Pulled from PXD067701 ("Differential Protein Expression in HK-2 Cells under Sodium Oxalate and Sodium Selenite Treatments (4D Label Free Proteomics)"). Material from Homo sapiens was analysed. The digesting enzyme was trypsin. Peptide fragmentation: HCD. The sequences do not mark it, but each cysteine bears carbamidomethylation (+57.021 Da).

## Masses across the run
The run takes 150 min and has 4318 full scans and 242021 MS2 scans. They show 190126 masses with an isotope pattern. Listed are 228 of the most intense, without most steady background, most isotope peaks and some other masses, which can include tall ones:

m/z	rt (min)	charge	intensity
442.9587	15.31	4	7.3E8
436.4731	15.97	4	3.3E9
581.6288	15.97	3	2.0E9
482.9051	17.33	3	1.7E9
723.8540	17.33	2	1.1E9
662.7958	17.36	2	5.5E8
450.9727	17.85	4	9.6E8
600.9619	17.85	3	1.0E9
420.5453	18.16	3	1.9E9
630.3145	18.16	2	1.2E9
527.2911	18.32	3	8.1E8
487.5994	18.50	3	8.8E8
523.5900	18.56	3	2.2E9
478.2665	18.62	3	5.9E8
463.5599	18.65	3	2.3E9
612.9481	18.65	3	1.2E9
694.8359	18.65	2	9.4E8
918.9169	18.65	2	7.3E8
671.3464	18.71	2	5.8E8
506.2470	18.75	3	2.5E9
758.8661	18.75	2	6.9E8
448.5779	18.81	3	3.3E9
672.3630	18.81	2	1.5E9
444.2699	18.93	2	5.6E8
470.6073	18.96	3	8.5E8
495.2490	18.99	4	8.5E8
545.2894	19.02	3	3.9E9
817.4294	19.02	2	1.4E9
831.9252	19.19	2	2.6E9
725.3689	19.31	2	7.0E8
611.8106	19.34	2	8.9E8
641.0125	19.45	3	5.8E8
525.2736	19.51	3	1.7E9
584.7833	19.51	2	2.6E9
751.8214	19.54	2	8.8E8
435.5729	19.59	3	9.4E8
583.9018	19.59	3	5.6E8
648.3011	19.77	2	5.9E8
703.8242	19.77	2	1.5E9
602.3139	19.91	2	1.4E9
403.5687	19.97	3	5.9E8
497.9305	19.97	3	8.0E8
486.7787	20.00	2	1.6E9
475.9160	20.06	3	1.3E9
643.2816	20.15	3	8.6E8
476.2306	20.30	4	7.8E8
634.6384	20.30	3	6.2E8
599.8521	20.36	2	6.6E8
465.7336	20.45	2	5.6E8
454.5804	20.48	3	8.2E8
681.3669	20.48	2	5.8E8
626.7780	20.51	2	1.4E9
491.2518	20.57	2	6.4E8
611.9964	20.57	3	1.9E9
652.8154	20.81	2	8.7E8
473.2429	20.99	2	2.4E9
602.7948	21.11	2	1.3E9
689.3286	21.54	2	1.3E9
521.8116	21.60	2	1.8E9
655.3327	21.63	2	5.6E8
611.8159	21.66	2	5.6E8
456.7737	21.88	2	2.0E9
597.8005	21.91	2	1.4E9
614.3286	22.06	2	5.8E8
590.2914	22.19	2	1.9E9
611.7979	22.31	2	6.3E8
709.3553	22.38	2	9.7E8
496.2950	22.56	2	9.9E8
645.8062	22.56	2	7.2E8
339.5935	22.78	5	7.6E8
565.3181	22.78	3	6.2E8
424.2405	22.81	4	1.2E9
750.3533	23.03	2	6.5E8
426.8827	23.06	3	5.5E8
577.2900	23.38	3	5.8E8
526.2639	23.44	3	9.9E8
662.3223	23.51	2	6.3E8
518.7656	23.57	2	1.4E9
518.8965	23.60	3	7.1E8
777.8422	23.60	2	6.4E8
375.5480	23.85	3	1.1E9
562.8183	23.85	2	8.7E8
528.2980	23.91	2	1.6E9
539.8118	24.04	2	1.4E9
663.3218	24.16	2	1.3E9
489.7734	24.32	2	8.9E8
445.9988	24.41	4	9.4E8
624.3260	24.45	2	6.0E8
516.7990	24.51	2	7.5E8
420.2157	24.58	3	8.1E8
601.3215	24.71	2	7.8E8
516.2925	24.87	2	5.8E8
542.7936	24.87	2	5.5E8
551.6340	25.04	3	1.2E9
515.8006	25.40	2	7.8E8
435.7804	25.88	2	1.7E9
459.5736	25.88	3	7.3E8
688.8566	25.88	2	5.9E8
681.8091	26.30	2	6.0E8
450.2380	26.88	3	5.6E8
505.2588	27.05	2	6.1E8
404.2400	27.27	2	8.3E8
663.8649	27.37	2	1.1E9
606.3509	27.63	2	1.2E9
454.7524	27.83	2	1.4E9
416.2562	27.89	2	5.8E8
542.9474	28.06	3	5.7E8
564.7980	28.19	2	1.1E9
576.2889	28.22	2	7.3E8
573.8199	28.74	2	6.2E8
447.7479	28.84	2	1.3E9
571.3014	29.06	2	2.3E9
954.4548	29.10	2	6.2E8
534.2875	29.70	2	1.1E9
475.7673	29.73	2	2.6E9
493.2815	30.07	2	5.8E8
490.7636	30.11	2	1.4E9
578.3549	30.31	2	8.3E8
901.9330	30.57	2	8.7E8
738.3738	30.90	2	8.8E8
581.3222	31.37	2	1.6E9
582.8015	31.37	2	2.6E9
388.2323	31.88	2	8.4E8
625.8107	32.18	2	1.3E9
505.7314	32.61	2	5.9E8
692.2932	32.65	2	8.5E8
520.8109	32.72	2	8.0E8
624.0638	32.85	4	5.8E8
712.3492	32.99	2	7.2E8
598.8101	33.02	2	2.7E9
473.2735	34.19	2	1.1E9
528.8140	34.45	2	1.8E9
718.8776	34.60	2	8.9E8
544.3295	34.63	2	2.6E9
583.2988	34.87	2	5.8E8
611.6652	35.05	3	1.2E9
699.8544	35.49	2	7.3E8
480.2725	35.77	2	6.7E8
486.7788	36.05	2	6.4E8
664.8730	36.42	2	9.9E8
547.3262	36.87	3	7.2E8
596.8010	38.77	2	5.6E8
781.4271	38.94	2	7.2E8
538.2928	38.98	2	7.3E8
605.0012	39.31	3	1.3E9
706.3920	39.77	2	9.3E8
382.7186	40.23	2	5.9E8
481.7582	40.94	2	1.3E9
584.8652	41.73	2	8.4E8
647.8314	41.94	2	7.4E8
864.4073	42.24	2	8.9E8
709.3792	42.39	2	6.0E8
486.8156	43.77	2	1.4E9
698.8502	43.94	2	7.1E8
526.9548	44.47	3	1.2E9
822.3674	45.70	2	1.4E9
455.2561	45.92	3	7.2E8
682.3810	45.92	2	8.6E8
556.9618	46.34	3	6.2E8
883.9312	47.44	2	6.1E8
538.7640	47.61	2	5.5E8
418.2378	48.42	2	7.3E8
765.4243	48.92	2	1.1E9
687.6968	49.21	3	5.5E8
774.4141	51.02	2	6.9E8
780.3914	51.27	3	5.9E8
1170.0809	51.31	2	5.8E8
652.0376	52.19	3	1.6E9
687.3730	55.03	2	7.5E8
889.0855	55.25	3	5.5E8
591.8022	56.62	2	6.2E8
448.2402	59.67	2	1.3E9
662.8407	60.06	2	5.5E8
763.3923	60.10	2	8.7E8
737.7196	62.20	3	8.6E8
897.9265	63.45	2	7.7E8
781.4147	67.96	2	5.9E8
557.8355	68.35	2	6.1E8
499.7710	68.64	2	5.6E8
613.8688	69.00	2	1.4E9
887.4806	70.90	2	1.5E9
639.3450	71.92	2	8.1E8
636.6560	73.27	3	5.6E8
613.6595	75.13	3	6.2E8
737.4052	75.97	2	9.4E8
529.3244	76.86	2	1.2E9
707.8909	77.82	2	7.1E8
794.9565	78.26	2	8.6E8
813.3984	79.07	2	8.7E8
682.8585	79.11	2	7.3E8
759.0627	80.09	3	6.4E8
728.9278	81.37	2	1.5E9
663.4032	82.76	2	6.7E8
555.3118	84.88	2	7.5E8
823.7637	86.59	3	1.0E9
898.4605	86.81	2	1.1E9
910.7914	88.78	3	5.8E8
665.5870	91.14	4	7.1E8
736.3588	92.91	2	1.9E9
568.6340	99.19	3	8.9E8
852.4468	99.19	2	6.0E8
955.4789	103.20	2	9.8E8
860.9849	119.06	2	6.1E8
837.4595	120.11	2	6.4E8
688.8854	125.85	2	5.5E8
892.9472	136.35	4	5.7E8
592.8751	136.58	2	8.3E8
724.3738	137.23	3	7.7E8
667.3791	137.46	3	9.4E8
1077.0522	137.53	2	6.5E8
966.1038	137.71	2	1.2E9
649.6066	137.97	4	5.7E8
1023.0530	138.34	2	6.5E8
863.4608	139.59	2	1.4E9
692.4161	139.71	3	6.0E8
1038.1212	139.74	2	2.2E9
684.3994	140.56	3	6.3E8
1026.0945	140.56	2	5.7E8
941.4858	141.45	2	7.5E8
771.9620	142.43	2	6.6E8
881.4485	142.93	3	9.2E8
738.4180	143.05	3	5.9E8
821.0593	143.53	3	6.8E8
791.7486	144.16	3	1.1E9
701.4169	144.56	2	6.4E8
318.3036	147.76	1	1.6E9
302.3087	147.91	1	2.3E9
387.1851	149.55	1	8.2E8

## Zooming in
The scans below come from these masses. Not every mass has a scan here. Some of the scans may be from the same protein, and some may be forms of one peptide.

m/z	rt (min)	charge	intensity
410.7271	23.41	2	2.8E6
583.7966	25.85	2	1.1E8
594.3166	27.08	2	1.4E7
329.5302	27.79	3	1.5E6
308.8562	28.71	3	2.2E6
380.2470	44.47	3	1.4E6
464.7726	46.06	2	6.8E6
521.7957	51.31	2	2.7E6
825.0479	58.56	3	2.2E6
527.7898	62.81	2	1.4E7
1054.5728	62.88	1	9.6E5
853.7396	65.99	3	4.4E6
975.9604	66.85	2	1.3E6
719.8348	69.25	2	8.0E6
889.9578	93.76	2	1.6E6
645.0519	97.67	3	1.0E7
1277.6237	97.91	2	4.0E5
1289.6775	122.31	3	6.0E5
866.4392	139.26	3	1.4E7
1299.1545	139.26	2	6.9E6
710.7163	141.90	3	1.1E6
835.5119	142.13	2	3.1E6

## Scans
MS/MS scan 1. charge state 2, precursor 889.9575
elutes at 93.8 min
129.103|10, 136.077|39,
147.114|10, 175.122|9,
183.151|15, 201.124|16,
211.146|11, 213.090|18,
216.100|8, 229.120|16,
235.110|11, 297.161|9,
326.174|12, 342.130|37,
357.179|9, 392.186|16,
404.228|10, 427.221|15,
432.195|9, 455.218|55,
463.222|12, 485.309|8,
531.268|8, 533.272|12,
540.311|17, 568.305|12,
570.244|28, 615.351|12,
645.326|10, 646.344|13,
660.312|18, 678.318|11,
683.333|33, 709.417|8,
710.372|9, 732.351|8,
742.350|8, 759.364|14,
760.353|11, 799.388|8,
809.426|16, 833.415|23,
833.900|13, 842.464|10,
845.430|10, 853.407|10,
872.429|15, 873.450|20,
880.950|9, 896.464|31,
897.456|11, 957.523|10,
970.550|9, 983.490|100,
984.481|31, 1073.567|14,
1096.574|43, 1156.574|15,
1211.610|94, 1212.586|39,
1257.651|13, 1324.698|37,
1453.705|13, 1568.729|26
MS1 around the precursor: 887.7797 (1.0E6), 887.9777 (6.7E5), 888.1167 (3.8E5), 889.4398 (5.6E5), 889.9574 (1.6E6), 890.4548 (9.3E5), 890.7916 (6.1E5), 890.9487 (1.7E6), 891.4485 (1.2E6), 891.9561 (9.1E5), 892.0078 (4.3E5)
Proposed peptide: LPDEIDISSYIEQTR
Reliability: 99%
From: Spliceosome RNA helicase DDX39B (DDX39B, Q13838)
Peak assignments: 136.08 (imm Y), 175.12 (y1), 183.15 (a2), 201.12 (IS internal), 211.15 (b2), 213.09 (PD internal), 229.12 (ID internal), 326.17 (b3), 404.23 (y3), 427.22 (a4), 455.22 (b4), 533.27 (y4), 540.31 (a5), 568.31 (b5), 570.24 (PDEID internal), 683.33 (b6), 809.43 (y6), 833.42 (y14++), 880.95 (precursor-H2O++), 896.46 (y7), 983.49 (y8), 1096.57 (y9), 1211.61 (y10), 1324.70 (y11)

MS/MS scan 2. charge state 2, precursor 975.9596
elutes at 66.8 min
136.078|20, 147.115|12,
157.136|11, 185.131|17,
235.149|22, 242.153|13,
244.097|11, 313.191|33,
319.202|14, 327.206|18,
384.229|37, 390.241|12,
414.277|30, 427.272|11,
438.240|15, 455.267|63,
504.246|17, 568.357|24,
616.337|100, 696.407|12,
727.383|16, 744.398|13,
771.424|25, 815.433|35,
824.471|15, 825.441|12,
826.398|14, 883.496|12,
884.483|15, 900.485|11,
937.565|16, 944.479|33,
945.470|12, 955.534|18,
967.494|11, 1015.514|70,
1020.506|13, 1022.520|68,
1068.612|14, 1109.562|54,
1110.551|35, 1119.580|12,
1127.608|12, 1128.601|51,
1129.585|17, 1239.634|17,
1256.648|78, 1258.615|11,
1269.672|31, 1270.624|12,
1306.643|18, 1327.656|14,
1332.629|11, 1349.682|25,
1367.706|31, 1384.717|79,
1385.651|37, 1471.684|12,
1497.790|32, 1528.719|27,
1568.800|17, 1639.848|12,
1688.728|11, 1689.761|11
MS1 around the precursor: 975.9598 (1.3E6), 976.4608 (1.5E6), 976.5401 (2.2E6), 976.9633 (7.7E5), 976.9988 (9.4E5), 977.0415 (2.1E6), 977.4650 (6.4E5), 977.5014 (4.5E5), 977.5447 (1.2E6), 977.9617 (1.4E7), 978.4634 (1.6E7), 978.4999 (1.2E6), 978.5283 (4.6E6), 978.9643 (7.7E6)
Proposed peptide: YVCGSGAFSPVCTYLNR
Reliability: 80%
Other possibilities: other 20%
From: Semaphorin-3C (SEMA3C, Q99985), if the peptide is right
Peak assignments: 136.08 (imm Y), 235.15 (a2), 826.40 (y6), 1022.52 (y8), 1109.56 (y9), 1327.66 (y11), 1471.68 (y13), 1528.72 (y14), 1688.73 (y15)

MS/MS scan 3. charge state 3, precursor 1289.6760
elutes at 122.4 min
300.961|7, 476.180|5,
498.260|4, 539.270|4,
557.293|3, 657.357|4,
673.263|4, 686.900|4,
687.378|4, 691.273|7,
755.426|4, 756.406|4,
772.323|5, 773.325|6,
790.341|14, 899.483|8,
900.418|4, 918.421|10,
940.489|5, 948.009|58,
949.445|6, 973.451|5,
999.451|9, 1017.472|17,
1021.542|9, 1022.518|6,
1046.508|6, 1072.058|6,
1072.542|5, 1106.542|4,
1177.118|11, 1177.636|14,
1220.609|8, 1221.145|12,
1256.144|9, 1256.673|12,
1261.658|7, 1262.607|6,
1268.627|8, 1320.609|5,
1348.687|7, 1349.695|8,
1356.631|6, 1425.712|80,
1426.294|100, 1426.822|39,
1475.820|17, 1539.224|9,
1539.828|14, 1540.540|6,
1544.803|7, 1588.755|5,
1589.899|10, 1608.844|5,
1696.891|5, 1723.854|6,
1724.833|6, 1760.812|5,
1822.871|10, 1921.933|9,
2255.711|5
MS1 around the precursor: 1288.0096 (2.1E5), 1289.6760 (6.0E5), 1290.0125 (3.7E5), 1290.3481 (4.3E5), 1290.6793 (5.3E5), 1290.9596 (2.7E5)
Proposed peptide: GSMEASQVQVPLEASPITFPPPCAPERPPISPVPGAR
Reliability: 90%
From: Isoform PML-2 of Protein PML (PML, P29590-8) (or a close relative)
Peak assignments: 476.18 (b5), 498.26 (PLEAS internal), 673.26 (b7-H2O), 686.90 (y13++), 691.27 (b7), 772.32 (b8-H2O), 773.33 (b8-NH3), 790.34 (b8), 899.48 (y17++), 948.01 (y18++), 999.45 (b10-H2O), 1017.47 (b10), 1021.54 (y19++), 1072.06 (y20++), 1177.12 (y22++), 1256.14 (y24++), 1356.63 (b13), 1724.83 (b17)

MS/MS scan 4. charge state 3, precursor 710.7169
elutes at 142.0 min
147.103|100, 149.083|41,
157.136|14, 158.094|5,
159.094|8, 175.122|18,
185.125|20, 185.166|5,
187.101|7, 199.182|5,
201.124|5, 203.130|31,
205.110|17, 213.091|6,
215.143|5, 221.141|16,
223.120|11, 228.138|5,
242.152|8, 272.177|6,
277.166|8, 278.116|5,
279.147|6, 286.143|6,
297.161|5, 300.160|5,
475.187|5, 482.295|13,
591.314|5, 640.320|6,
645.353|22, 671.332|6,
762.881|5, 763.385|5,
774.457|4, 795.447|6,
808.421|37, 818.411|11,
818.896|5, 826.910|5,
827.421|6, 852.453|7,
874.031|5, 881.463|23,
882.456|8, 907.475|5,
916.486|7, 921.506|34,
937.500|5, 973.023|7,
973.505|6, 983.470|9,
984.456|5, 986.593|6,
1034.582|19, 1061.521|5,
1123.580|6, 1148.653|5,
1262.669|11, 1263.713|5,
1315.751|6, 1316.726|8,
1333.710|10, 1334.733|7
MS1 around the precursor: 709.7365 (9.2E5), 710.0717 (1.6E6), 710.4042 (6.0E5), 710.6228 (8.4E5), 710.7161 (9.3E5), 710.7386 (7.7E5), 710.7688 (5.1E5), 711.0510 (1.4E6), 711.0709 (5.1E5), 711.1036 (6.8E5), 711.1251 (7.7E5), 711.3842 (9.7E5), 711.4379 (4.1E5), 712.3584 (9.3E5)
Proposed peptide: TGYNFTLADILLYYGLHR
Reliability: 90%
From: Eukaryotic translation elongation factor 1 epsilon-1 (EEF1E1, O43324)
Peak assignments: 158.09 (y1-NH3), 175.12 (y1), 300.16 (LAD internal), 482.30 (y4), 645.35 (y5), 808.42 (y6), 921.51 (y7), 983.47 (b9), 1034.58 (y8), 1262.67 (y10), 1315.75 (y11-H2O), 1316.73 (y11-NH3), 1333.71 (y11)

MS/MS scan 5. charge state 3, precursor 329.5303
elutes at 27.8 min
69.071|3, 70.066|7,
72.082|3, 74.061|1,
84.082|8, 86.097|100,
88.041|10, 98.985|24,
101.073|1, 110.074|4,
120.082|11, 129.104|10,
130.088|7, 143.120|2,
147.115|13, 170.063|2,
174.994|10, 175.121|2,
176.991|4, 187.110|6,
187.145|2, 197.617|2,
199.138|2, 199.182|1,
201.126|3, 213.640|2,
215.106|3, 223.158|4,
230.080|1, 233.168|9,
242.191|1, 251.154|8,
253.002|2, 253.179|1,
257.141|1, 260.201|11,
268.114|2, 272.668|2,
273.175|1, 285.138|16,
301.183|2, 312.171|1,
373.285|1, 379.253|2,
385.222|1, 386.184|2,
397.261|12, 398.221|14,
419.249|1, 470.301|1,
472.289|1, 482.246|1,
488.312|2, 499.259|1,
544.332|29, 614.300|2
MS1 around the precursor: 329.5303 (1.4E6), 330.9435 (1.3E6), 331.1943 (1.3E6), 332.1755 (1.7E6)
Proposed peptide: DNRLDLLK
Reliability: 99%
From: Isoleucine--tRNA ligase, cytoplasmic (IARS1, P41252)
Peak assignments: 74.06 (y1++), 84.08 (imm K-NH3), 86.10 (imm L/I), 88.04 (a1), 129.10 (y1-H2O), 130.09 (y1-NH3), 147.12 (y1), 187.15 (y3++), 230.08 (b2), 242.19 (y2-H2O), 260.20 (y2), 373.29 (y3), 379.25 (y6++), 385.22 (RLD internal), 386.18 (b3), 470.30 (y4-H2O), 482.25 (b4-NH3), 488.31 (y4), 499.26 (b4), 614.30 (b5)

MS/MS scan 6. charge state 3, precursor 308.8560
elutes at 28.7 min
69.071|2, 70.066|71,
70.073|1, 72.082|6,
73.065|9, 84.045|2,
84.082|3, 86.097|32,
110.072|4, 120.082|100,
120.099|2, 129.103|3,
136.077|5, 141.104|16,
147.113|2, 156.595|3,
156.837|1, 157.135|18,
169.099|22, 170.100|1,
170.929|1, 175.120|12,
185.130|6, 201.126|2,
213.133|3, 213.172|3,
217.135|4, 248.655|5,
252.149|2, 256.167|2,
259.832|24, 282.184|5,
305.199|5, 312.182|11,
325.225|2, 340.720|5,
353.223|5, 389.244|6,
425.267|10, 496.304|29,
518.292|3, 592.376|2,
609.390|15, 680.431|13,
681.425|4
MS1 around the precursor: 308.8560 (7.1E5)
Proposed peptide: FPAIAIHR
Reliability: 99%
From: Spliceosome RNA helicase DDX39B (DDX39B, Q13838) (or a close relative)
Peak assignments: 70.07 (imm P), 86.10 (imm L/I), 110.07 (imm H), 120.08 (imm F), 141.10 (PA-CO internal), 156.60 (y2++), 157.14 (AI-CO internal), 169.10 (PA internal), 170.10 (PA internal 13C), 175.12 (y1), 185.13 (AI internal), 213.13 (y3++), 217.14 (a2), 248.66 (y4++), 256.17 (AIA internal), 259.83 (y7+++), 282.18 (PAI internal), 305.20 (y5++), 312.18 (y2), 340.72 (y6++), 353.22 (PAIA internal), 389.24 (y7++), 425.27 (y3), 496.30 (y4), 609.39 (y5), 680.43 (y6)

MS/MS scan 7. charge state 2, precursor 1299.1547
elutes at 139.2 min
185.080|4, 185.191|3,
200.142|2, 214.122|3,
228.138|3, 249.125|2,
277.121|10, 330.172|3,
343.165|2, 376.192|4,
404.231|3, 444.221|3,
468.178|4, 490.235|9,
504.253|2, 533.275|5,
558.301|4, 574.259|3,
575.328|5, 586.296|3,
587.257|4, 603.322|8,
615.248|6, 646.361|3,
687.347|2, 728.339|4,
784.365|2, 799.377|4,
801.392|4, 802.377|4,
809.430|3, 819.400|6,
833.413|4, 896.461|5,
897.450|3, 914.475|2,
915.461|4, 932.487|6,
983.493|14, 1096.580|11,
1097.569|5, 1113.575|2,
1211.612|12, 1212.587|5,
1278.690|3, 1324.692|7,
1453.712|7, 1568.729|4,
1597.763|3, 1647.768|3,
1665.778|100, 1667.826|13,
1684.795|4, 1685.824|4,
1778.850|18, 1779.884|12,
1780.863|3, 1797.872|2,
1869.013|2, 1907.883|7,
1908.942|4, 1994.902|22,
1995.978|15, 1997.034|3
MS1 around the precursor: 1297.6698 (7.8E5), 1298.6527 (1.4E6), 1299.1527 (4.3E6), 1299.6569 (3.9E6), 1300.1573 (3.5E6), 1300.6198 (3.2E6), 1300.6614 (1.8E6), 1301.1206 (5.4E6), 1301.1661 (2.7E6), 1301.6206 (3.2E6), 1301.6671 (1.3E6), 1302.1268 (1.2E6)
Against scan 1, the neutral mass is about 818.39 Da heavier. Recurring here: that scan's y4, y6, y7, y8, y9, y10, y11 and y14++.
Proposed peptide: FEVNISELPDEIDISSYIEQTR
Reliability: 99%
From: Spliceosome RNA helicase DDX39B (DDX39B, Q13838)
Peak assignments: 200.14 (NI-CO internal), 214.12 (VN internal), 228.14 (NI internal), 249.13 (a2), 277.12 (b2), 330.17 (ISE internal), 343.17 (EVN internal), 376.19 (b3), 404.23 (y3), 490.24 (b4), 533.28 (y4), 575.33 (a5), 586.30 (b5-NH3), 603.32 (b5), 646.36 (y5), 801.39 (b7-H2O), 802.38 (b7-NH3), 809.43 (y6), 819.40 (b7), 833.41 (y14++), 896.46 (y7), 914.48 (b8-H2O), 915.46 (b8-NH3), 932.49 (b8), 983.49 (y8), 1096.58 (y9), 1211.61 (y10), 1324.69 (y11)

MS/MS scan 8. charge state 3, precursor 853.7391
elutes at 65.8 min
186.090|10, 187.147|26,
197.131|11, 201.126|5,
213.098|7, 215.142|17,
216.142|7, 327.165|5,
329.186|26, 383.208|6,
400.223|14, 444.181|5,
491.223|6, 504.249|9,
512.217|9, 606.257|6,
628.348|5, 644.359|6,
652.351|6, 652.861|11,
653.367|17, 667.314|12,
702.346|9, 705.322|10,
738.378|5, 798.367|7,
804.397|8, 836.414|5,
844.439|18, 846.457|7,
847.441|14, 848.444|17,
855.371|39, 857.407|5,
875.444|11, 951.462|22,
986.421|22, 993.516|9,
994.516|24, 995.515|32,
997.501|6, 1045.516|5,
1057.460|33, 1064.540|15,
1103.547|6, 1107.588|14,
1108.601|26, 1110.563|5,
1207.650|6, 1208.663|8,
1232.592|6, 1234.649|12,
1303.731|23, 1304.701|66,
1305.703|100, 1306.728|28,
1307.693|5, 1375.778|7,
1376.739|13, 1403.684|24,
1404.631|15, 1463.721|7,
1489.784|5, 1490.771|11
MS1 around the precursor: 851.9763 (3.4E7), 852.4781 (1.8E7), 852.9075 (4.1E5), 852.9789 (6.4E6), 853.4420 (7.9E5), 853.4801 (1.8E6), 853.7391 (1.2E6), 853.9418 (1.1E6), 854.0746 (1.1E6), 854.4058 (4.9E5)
Proposed peptide: VTYLVHNFEEGGGVAMGMYNQDK
Reliability: 90%
From: Isocitrate dehydrogenase [NADP] cytoplasmic (IDH1, O75874)
Peak assignments: 201.13 (b2), 504.25 (y4), 667.31 (y5), 702.35 (b13++), 798.37 (y6), 855.37 (y7), 986.42 (y8), 1057.46 (y9), 1403.68 (b13)

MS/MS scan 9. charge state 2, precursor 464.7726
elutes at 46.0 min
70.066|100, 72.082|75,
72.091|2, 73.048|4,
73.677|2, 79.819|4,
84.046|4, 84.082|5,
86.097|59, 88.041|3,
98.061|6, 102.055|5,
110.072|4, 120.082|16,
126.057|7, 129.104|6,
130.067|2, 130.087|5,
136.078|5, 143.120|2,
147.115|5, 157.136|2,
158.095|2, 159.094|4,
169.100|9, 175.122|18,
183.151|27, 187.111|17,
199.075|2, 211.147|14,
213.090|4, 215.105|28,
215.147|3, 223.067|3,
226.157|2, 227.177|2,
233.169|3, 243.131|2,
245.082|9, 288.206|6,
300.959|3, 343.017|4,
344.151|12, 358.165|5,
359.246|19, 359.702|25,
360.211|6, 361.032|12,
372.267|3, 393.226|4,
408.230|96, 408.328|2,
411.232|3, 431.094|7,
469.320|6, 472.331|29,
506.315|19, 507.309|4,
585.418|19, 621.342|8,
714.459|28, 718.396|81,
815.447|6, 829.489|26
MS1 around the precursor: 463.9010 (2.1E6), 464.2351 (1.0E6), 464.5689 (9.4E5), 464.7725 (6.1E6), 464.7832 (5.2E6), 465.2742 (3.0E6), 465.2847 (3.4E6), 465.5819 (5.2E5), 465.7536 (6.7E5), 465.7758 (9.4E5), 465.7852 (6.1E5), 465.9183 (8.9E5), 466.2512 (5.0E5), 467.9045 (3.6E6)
Proposed peptide: IPPDLFAR
Reliability: 99%
From: Transcription elongation factor A protein 1 (TCEA1, P23193)
Peak assignments: 70.07 (imm P), 86.10 (imm L/I), 88.04 (imm D), 120.08 (imm F), 158.10 (y1-NH3), 175.12 (y1), 183.15 (a2), 211.15 (b2), 213.09 (PD internal), 359.70 (y6++), 393.23 (y3), 408.23 (y7++), 506.32 (y4), 621.34 (y5), 718.40 (y6), 815.45 (y7)

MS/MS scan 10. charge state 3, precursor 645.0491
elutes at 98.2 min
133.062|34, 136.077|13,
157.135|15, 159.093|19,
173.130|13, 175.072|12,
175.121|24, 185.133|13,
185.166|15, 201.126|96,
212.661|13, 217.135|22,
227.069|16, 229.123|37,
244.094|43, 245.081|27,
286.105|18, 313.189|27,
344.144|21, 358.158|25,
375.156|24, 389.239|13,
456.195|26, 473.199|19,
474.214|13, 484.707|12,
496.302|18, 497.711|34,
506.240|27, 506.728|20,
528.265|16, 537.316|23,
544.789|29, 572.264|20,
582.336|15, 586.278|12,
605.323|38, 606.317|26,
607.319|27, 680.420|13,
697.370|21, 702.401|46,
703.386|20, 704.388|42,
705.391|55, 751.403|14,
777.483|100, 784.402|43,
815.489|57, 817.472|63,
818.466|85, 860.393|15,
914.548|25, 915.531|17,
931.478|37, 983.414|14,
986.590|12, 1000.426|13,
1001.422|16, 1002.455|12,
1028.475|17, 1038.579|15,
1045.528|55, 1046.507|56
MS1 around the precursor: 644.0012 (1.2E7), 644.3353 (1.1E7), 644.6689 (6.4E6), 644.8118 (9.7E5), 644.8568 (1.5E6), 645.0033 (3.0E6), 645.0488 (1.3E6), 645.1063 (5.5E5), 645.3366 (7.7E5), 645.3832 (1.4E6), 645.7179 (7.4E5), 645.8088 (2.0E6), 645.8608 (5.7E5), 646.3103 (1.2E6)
Compared with scan 6, the neutral mass is about 1008.58 Da heavier. The peaks in common include scan 6's y1, y4, y6 and y7++.
Proposed peptide: LAQLLVEQNFPAIAIHR
Reliability: 75%
Other possibilities: other 25%
From: Spliceosome RNA helicase DDX39B (DDX39B, Q13838) (or a close relative), if the peptide is right
Peak assignments: 157.14 (a2), 175.12 (y1), 185.13 (b2), 313.19 (b3), 389.24 (y7++), 496.30 (y4), 680.42 (y6), 777.48 (y7), 1038.58 (y9)

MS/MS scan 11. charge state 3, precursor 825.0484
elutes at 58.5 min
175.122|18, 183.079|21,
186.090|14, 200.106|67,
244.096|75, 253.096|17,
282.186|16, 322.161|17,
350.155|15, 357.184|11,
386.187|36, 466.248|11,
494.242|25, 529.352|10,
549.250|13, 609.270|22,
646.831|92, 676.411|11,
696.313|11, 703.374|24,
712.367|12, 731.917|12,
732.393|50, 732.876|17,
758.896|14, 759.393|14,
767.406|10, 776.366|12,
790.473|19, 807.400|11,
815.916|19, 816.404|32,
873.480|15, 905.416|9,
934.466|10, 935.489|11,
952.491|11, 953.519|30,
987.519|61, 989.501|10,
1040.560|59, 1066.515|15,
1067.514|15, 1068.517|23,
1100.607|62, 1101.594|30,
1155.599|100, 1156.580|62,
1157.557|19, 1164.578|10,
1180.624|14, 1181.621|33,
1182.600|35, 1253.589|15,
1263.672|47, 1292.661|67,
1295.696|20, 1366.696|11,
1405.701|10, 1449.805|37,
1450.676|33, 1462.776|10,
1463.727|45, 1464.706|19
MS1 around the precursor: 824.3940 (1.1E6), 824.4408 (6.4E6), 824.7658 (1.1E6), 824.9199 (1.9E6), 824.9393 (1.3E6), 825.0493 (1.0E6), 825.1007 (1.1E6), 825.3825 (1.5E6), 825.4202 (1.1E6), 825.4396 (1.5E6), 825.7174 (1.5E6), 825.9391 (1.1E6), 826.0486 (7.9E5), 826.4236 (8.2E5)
Proposed peptide: MPFSTACNTPLSNFESHQNYK
Reliability: 60%
Other possibilities: other 40%
From: Isoleucine--tRNA ligase, cytoplasmic (IARS1, P41252), if the peptide is right
Peak assignments: 776.37 (y6), 905.42 (y7)

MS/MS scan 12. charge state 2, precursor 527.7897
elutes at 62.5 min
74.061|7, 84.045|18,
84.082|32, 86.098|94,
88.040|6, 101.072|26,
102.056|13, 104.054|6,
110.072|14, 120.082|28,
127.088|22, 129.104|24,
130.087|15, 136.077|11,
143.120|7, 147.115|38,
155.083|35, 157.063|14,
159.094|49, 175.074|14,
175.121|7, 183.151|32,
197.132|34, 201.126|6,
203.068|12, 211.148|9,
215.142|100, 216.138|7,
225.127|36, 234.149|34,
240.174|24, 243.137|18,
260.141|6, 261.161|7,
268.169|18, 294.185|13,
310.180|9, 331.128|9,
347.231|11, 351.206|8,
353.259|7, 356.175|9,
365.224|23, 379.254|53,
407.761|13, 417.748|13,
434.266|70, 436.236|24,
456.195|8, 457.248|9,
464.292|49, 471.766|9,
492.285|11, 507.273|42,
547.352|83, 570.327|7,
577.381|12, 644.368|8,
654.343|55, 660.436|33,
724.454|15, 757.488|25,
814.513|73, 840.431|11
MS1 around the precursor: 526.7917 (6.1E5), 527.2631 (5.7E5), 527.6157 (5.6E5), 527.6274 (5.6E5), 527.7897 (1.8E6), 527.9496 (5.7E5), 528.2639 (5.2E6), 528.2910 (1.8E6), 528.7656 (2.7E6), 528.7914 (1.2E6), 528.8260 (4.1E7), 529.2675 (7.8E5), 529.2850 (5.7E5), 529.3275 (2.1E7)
Proposed peptide: SDQFLVAFK
Reliability: 95%
From: ATP synthase F(1) complex subunit gamma, mitochondrial (ATP5F1C, P36542)
Peak assignments: 84.05 (imm Q-NH3), 84.08 (imm K-NH3), 86.10 (imm L/I), 88.04 (imm D), 101.07 (imm Q), 120.08 (imm F), 129.10 (y1-H2O), 130.09 (y1-NH3), 147.12 (y1), 175.07 (a2), 203.07 (b2), 294.19 (y2), 331.13 (b3), 365.22 (y3), 464.29 (y4), 577.38 (y5), 724.45 (y6)

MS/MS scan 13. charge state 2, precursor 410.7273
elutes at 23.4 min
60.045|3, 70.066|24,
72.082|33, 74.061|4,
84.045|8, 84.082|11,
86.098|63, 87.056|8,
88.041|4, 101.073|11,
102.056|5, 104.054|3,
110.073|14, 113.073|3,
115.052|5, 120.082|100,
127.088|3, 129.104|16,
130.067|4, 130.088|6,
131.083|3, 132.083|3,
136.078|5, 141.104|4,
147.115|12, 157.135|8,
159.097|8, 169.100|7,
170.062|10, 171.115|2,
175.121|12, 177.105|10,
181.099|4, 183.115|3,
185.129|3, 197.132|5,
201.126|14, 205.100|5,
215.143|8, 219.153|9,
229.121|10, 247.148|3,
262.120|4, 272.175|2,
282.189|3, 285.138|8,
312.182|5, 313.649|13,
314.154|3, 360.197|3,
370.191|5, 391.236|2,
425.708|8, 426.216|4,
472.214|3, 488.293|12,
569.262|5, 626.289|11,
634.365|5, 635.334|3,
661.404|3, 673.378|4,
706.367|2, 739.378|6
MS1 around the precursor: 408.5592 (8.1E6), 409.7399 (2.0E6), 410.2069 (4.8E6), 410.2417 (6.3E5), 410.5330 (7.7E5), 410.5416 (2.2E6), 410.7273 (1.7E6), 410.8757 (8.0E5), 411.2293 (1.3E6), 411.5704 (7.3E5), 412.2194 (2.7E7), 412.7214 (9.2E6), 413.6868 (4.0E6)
Proposed peptide: FGQPPFK
Reliability: 70%
Other possibilities: other 30%
From: Isoleucine--tRNA ligase, cytoplasmic (IARS1, P41252), if the peptide is right
Peak assignments: 70.07 (imm P), 84.05 (imm Q-NH3), 84.08 (imm K-NH3), 101.07 (imm Q), 120.08 (imm F), 129.10 (y1-H2O), 130.09 (y1-NH3), 147.12 (y1), 177.11 (a2), 205.10 (b2), 391.24 (y3), 488.29 (y4), 673.38 (y6)

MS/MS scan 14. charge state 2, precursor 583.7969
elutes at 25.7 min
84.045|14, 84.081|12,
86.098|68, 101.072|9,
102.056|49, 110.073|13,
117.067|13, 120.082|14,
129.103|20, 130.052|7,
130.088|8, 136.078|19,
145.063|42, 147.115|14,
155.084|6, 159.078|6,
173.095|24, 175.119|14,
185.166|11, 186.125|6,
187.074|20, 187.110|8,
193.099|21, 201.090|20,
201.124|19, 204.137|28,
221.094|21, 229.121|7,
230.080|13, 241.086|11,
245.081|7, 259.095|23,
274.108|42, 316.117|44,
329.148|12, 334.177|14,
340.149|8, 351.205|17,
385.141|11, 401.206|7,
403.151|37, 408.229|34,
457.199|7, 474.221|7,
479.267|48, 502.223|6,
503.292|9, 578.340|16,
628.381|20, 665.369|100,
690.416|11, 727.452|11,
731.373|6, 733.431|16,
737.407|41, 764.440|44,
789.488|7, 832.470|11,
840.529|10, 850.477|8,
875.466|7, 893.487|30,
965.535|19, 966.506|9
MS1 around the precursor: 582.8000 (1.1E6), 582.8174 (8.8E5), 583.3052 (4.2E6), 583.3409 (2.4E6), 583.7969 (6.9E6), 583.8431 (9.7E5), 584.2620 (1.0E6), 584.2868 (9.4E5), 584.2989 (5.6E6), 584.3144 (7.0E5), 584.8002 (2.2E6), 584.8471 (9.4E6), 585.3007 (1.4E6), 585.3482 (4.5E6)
Proposed peptide: no reliable match

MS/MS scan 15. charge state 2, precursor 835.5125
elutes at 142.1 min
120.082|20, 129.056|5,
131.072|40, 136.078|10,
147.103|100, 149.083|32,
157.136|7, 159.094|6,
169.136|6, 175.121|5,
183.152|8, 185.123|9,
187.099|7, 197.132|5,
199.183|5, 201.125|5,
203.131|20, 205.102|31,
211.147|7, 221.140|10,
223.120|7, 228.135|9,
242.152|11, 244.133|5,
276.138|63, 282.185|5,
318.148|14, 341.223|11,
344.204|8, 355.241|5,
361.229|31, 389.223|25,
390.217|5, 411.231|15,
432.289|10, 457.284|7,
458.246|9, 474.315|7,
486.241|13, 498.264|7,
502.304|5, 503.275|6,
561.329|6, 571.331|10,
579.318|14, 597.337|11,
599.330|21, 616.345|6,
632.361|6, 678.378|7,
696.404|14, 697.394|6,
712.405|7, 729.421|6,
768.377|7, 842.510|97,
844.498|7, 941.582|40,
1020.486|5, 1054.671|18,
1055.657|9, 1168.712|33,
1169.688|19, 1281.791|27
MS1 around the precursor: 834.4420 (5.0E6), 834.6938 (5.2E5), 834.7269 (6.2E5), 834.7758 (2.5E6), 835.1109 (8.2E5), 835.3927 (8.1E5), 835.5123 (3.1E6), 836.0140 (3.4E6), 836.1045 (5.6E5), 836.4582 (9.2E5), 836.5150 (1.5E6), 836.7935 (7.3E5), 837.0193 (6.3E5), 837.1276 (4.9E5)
Proposed peptide: FGAILNLVPLAESVVK
Reliability: 99%
From: Thymidine kinase, cytosolic (TK1, P04183)
Peak assignments: 120.08 (imm F), 205.10 (b2), 242.15 (GAI internal), 276.14 (b3), 282.19 (PLA internal), 341.22 (ILN internal), 355.24 (GAIL internal), 361.23 (a4), 389.22 (b4), 411.23 (PLAE internal), 432.29 (y4), 474.32 (a5), 498.26 (PLAES internal), 502.30 (b5), 561.33 (y5), 599.33 (b6-NH3), 616.35 (b6), 632.36 (y6), 712.41 (b7-NH3), 729.42 (b7), 842.51 (y8), 941.58 (y9), 1054.67 (y10), 1168.71 (y11), 1281.79 (y12)

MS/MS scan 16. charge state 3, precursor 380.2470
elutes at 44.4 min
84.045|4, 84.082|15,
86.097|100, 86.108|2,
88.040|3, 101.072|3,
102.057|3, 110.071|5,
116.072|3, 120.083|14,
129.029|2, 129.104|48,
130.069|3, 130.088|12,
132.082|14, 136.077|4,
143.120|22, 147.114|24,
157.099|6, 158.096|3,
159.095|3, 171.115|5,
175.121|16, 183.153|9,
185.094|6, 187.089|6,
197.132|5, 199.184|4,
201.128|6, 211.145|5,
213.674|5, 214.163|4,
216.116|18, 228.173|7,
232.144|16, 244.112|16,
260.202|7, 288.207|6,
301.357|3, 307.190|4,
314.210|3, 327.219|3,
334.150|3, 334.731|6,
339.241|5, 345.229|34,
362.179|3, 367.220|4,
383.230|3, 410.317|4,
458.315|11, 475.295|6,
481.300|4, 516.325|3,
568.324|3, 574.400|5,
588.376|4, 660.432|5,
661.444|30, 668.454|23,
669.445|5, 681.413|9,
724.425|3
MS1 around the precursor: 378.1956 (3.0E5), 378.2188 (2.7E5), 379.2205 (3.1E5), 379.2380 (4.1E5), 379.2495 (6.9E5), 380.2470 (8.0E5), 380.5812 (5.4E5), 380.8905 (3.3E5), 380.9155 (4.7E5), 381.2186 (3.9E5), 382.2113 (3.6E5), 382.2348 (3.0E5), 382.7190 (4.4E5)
Proposed peptide: GWVKPIIIGR
Reliability: 99%
From: Isocitrate dehydrogenase [NADP] cytoplasmic (IDH1, O75874)
Peak assignments: 84.08 (imm K-NH3), 86.10 (imm L/I), 143.12 (IG-CO internal), 158.10 (y1-NH3), 159.10 (imm W), 171.12 (IG internal), 175.12 (y1), 183.15 (PI-CO internal), 211.15 (PI internal), 216.12 (a2), 228.17 (VK internal), 232.14 (y2), 244.11 (b2), 327.22 (y3-H2O), 334.73 (y6++), 339.24 (KPI internal), 345.23 (y3), 458.32 (y4), 668.45 (y6), 681.41 (b6)

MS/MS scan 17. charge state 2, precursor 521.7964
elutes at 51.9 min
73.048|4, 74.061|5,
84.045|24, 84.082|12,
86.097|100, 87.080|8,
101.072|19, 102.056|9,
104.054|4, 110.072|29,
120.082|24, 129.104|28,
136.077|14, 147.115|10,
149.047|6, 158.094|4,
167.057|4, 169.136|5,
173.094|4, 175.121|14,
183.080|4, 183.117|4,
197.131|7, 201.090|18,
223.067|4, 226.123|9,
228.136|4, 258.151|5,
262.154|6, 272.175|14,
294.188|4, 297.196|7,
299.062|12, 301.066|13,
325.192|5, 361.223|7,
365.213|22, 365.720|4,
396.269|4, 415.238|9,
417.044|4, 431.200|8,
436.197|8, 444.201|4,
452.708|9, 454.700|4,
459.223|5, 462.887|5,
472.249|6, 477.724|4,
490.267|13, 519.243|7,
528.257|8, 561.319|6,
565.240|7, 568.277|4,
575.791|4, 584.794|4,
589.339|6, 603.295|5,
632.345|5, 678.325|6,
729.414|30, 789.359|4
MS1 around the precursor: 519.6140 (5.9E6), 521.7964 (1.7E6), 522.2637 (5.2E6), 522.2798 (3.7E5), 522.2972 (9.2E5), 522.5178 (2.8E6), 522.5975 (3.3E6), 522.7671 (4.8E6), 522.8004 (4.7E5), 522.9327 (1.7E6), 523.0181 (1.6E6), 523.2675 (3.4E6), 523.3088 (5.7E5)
Proposed peptide: EALPACLLR
Reliability: 98%
From: Thymidine kinase, cytosolic (TK1, P04183)
Peak assignments: 84.05 (imm E-H2O), 86.10 (imm L/I), 102.06 (a1), 158.09 (y1-NH3), 173.09 (a2), 175.12 (y1), 183.08 (b2-H2O), 201.09 (b2), 365.21 (y6++), 561.32 (y4), 729.41 (y6)

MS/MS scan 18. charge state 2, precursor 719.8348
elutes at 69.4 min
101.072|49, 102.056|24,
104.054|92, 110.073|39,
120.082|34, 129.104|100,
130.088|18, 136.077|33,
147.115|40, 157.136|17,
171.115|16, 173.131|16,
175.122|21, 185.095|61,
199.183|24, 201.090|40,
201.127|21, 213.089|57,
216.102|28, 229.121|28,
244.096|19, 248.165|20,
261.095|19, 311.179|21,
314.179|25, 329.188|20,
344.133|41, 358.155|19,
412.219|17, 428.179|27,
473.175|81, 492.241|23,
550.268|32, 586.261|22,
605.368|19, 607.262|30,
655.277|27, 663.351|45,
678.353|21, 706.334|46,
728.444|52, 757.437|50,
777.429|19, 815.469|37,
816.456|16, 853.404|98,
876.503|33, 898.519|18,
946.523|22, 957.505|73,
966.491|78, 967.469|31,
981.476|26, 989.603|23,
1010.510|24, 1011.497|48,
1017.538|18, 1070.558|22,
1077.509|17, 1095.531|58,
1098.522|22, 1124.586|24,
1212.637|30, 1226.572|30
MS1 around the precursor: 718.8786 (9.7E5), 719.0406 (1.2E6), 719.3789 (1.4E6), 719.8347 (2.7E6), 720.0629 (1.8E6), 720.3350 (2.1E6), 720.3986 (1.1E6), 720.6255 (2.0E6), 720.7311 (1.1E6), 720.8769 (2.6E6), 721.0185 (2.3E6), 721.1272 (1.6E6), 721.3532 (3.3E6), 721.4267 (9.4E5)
Proposed peptide: DPMEIFVDDETK
Reliability: 99%
From: Spliceosome RNA helicase DDX39B (DDX39B, Q13838)
Peak assignments: 102.06 (imm E), 104.05 (imm M), 120.08 (imm F), 129.10 (y1-H2O), 130.09 (y1-NH3), 147.12 (y1), 185.10 (a2), 213.09 (b2), 248.17 (y2), 344.13 (b3), 473.18 (b4), 492.24 (y4), 586.26 (b5), 607.26 (y5), 706.33 (y6), 853.40 (y7), 966.49 (y8), 1077.51 (y9-H2O), 1095.53 (y9), 1226.57 (y10)

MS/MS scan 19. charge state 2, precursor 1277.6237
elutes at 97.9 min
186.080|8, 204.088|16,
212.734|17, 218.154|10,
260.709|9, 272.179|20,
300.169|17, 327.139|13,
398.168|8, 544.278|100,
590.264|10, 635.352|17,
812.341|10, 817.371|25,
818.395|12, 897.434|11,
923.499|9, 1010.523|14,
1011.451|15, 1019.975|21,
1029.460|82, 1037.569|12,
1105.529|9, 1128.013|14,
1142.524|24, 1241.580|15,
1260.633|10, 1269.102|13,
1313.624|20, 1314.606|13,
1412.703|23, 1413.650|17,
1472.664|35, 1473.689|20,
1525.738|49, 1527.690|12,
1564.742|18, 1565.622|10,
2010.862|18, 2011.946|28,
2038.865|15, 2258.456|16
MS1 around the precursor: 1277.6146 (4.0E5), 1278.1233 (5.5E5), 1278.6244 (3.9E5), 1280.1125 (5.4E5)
Proposed peptide: WLSEPMFVDAHVIPDGTDPNDAK
Reliability: 90%
From: Semaphorin-3C (SEMA3C, Q99985)
Peak assignments: 218.15 (y2), 272.18 (a2), 300.17 (b2), 398.17 (PNDA internal), 544.28 (y5), 590.26 (PMFVD internal), 817.37 (y8), 897.43 (y17-NH3++), 1011.45 (y10-H2O), 1019.98 (y19++), 1029.46 (y10), 1128.01 (y21++), 1142.52 (y11), 1241.58 (y12), 1269.10 (precursor-NH3++), 1313.62 (b11), 1525.74 (b13), 1564.74 (y15)

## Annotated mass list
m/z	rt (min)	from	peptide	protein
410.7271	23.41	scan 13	FGQPPFK (uncertain)	IARS1, if the peptide is right
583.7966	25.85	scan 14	unassigned	-
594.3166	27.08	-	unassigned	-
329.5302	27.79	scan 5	DNRLDLLK	IARS1
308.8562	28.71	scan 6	FPAIAIHR	DDX39B (or a close relative)
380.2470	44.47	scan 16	GWVKPIIIGR	IDH1
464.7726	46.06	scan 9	IPPDLFAR	TCEA1
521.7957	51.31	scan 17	EALPACLLR	TK1
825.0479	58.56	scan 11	MPFSTACNTPLSNFESHQNYK (uncertain)	IARS1, if the peptide is right
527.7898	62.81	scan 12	SDQFLVAFK	ATP5F1C
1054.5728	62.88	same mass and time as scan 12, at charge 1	SDQFLVAFK	ATP5F1C
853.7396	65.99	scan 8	VTYLVHNFEEGGGVAMGMYNQDK	IDH1
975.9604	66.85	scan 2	YVCGSGAFSPVCTYLNR (uncertain)	SEMA3C, if the peptide is right
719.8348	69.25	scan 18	DPMEIFVDDETK	DDX39B
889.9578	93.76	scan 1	LPDEIDISSYIEQTR	DDX39B
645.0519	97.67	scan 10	LAQLLVEQNFPAIAIHR (uncertain)	DDX39B (or a close relative), if the peptide is right
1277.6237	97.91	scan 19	WLSEPMFVDAHVIPDGTDPNDAK	SEMA3C
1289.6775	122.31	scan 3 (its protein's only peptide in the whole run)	GSMEASQVQVPLEASPITFPPPCAPERPPISPVPGAR	PML (or a close relative) (rests on one peptide)
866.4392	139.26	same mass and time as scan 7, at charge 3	FEVNISELPDEIDISSYIEQTR	DDX39B
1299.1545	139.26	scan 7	FEVNISELPDEIDISSYIEQTR	DDX39B
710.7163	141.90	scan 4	TGYNFTLADILLYYGLHR	EEF1E1
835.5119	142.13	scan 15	FGAILNLVPLAESVVK	TK1

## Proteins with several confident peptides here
- Scans 1, 6, 7 and 18: 4 peptides of Spliceosome RNA helicase DDX39B (DDX39B, Q13838). These scans cover residues 245-256, 312-319 and 407-428 of its 428 residues. 1 of the peptides could also come from a close relative. Scan 10 may belong here too.
- Scans 8 and 16: 2 peptides of Isocitrate dehydrogenase [NADP] cytoplasmic (IDH1, O75874). These scans cover residues 123-132 and 165-187 of its 414 residues.
- Scans 15 and 17: 2 peptides of Thymidine kinase, cytosolic (TK1, P04183). These scans cover residues 74-82 and 133-148 of its 234 residues.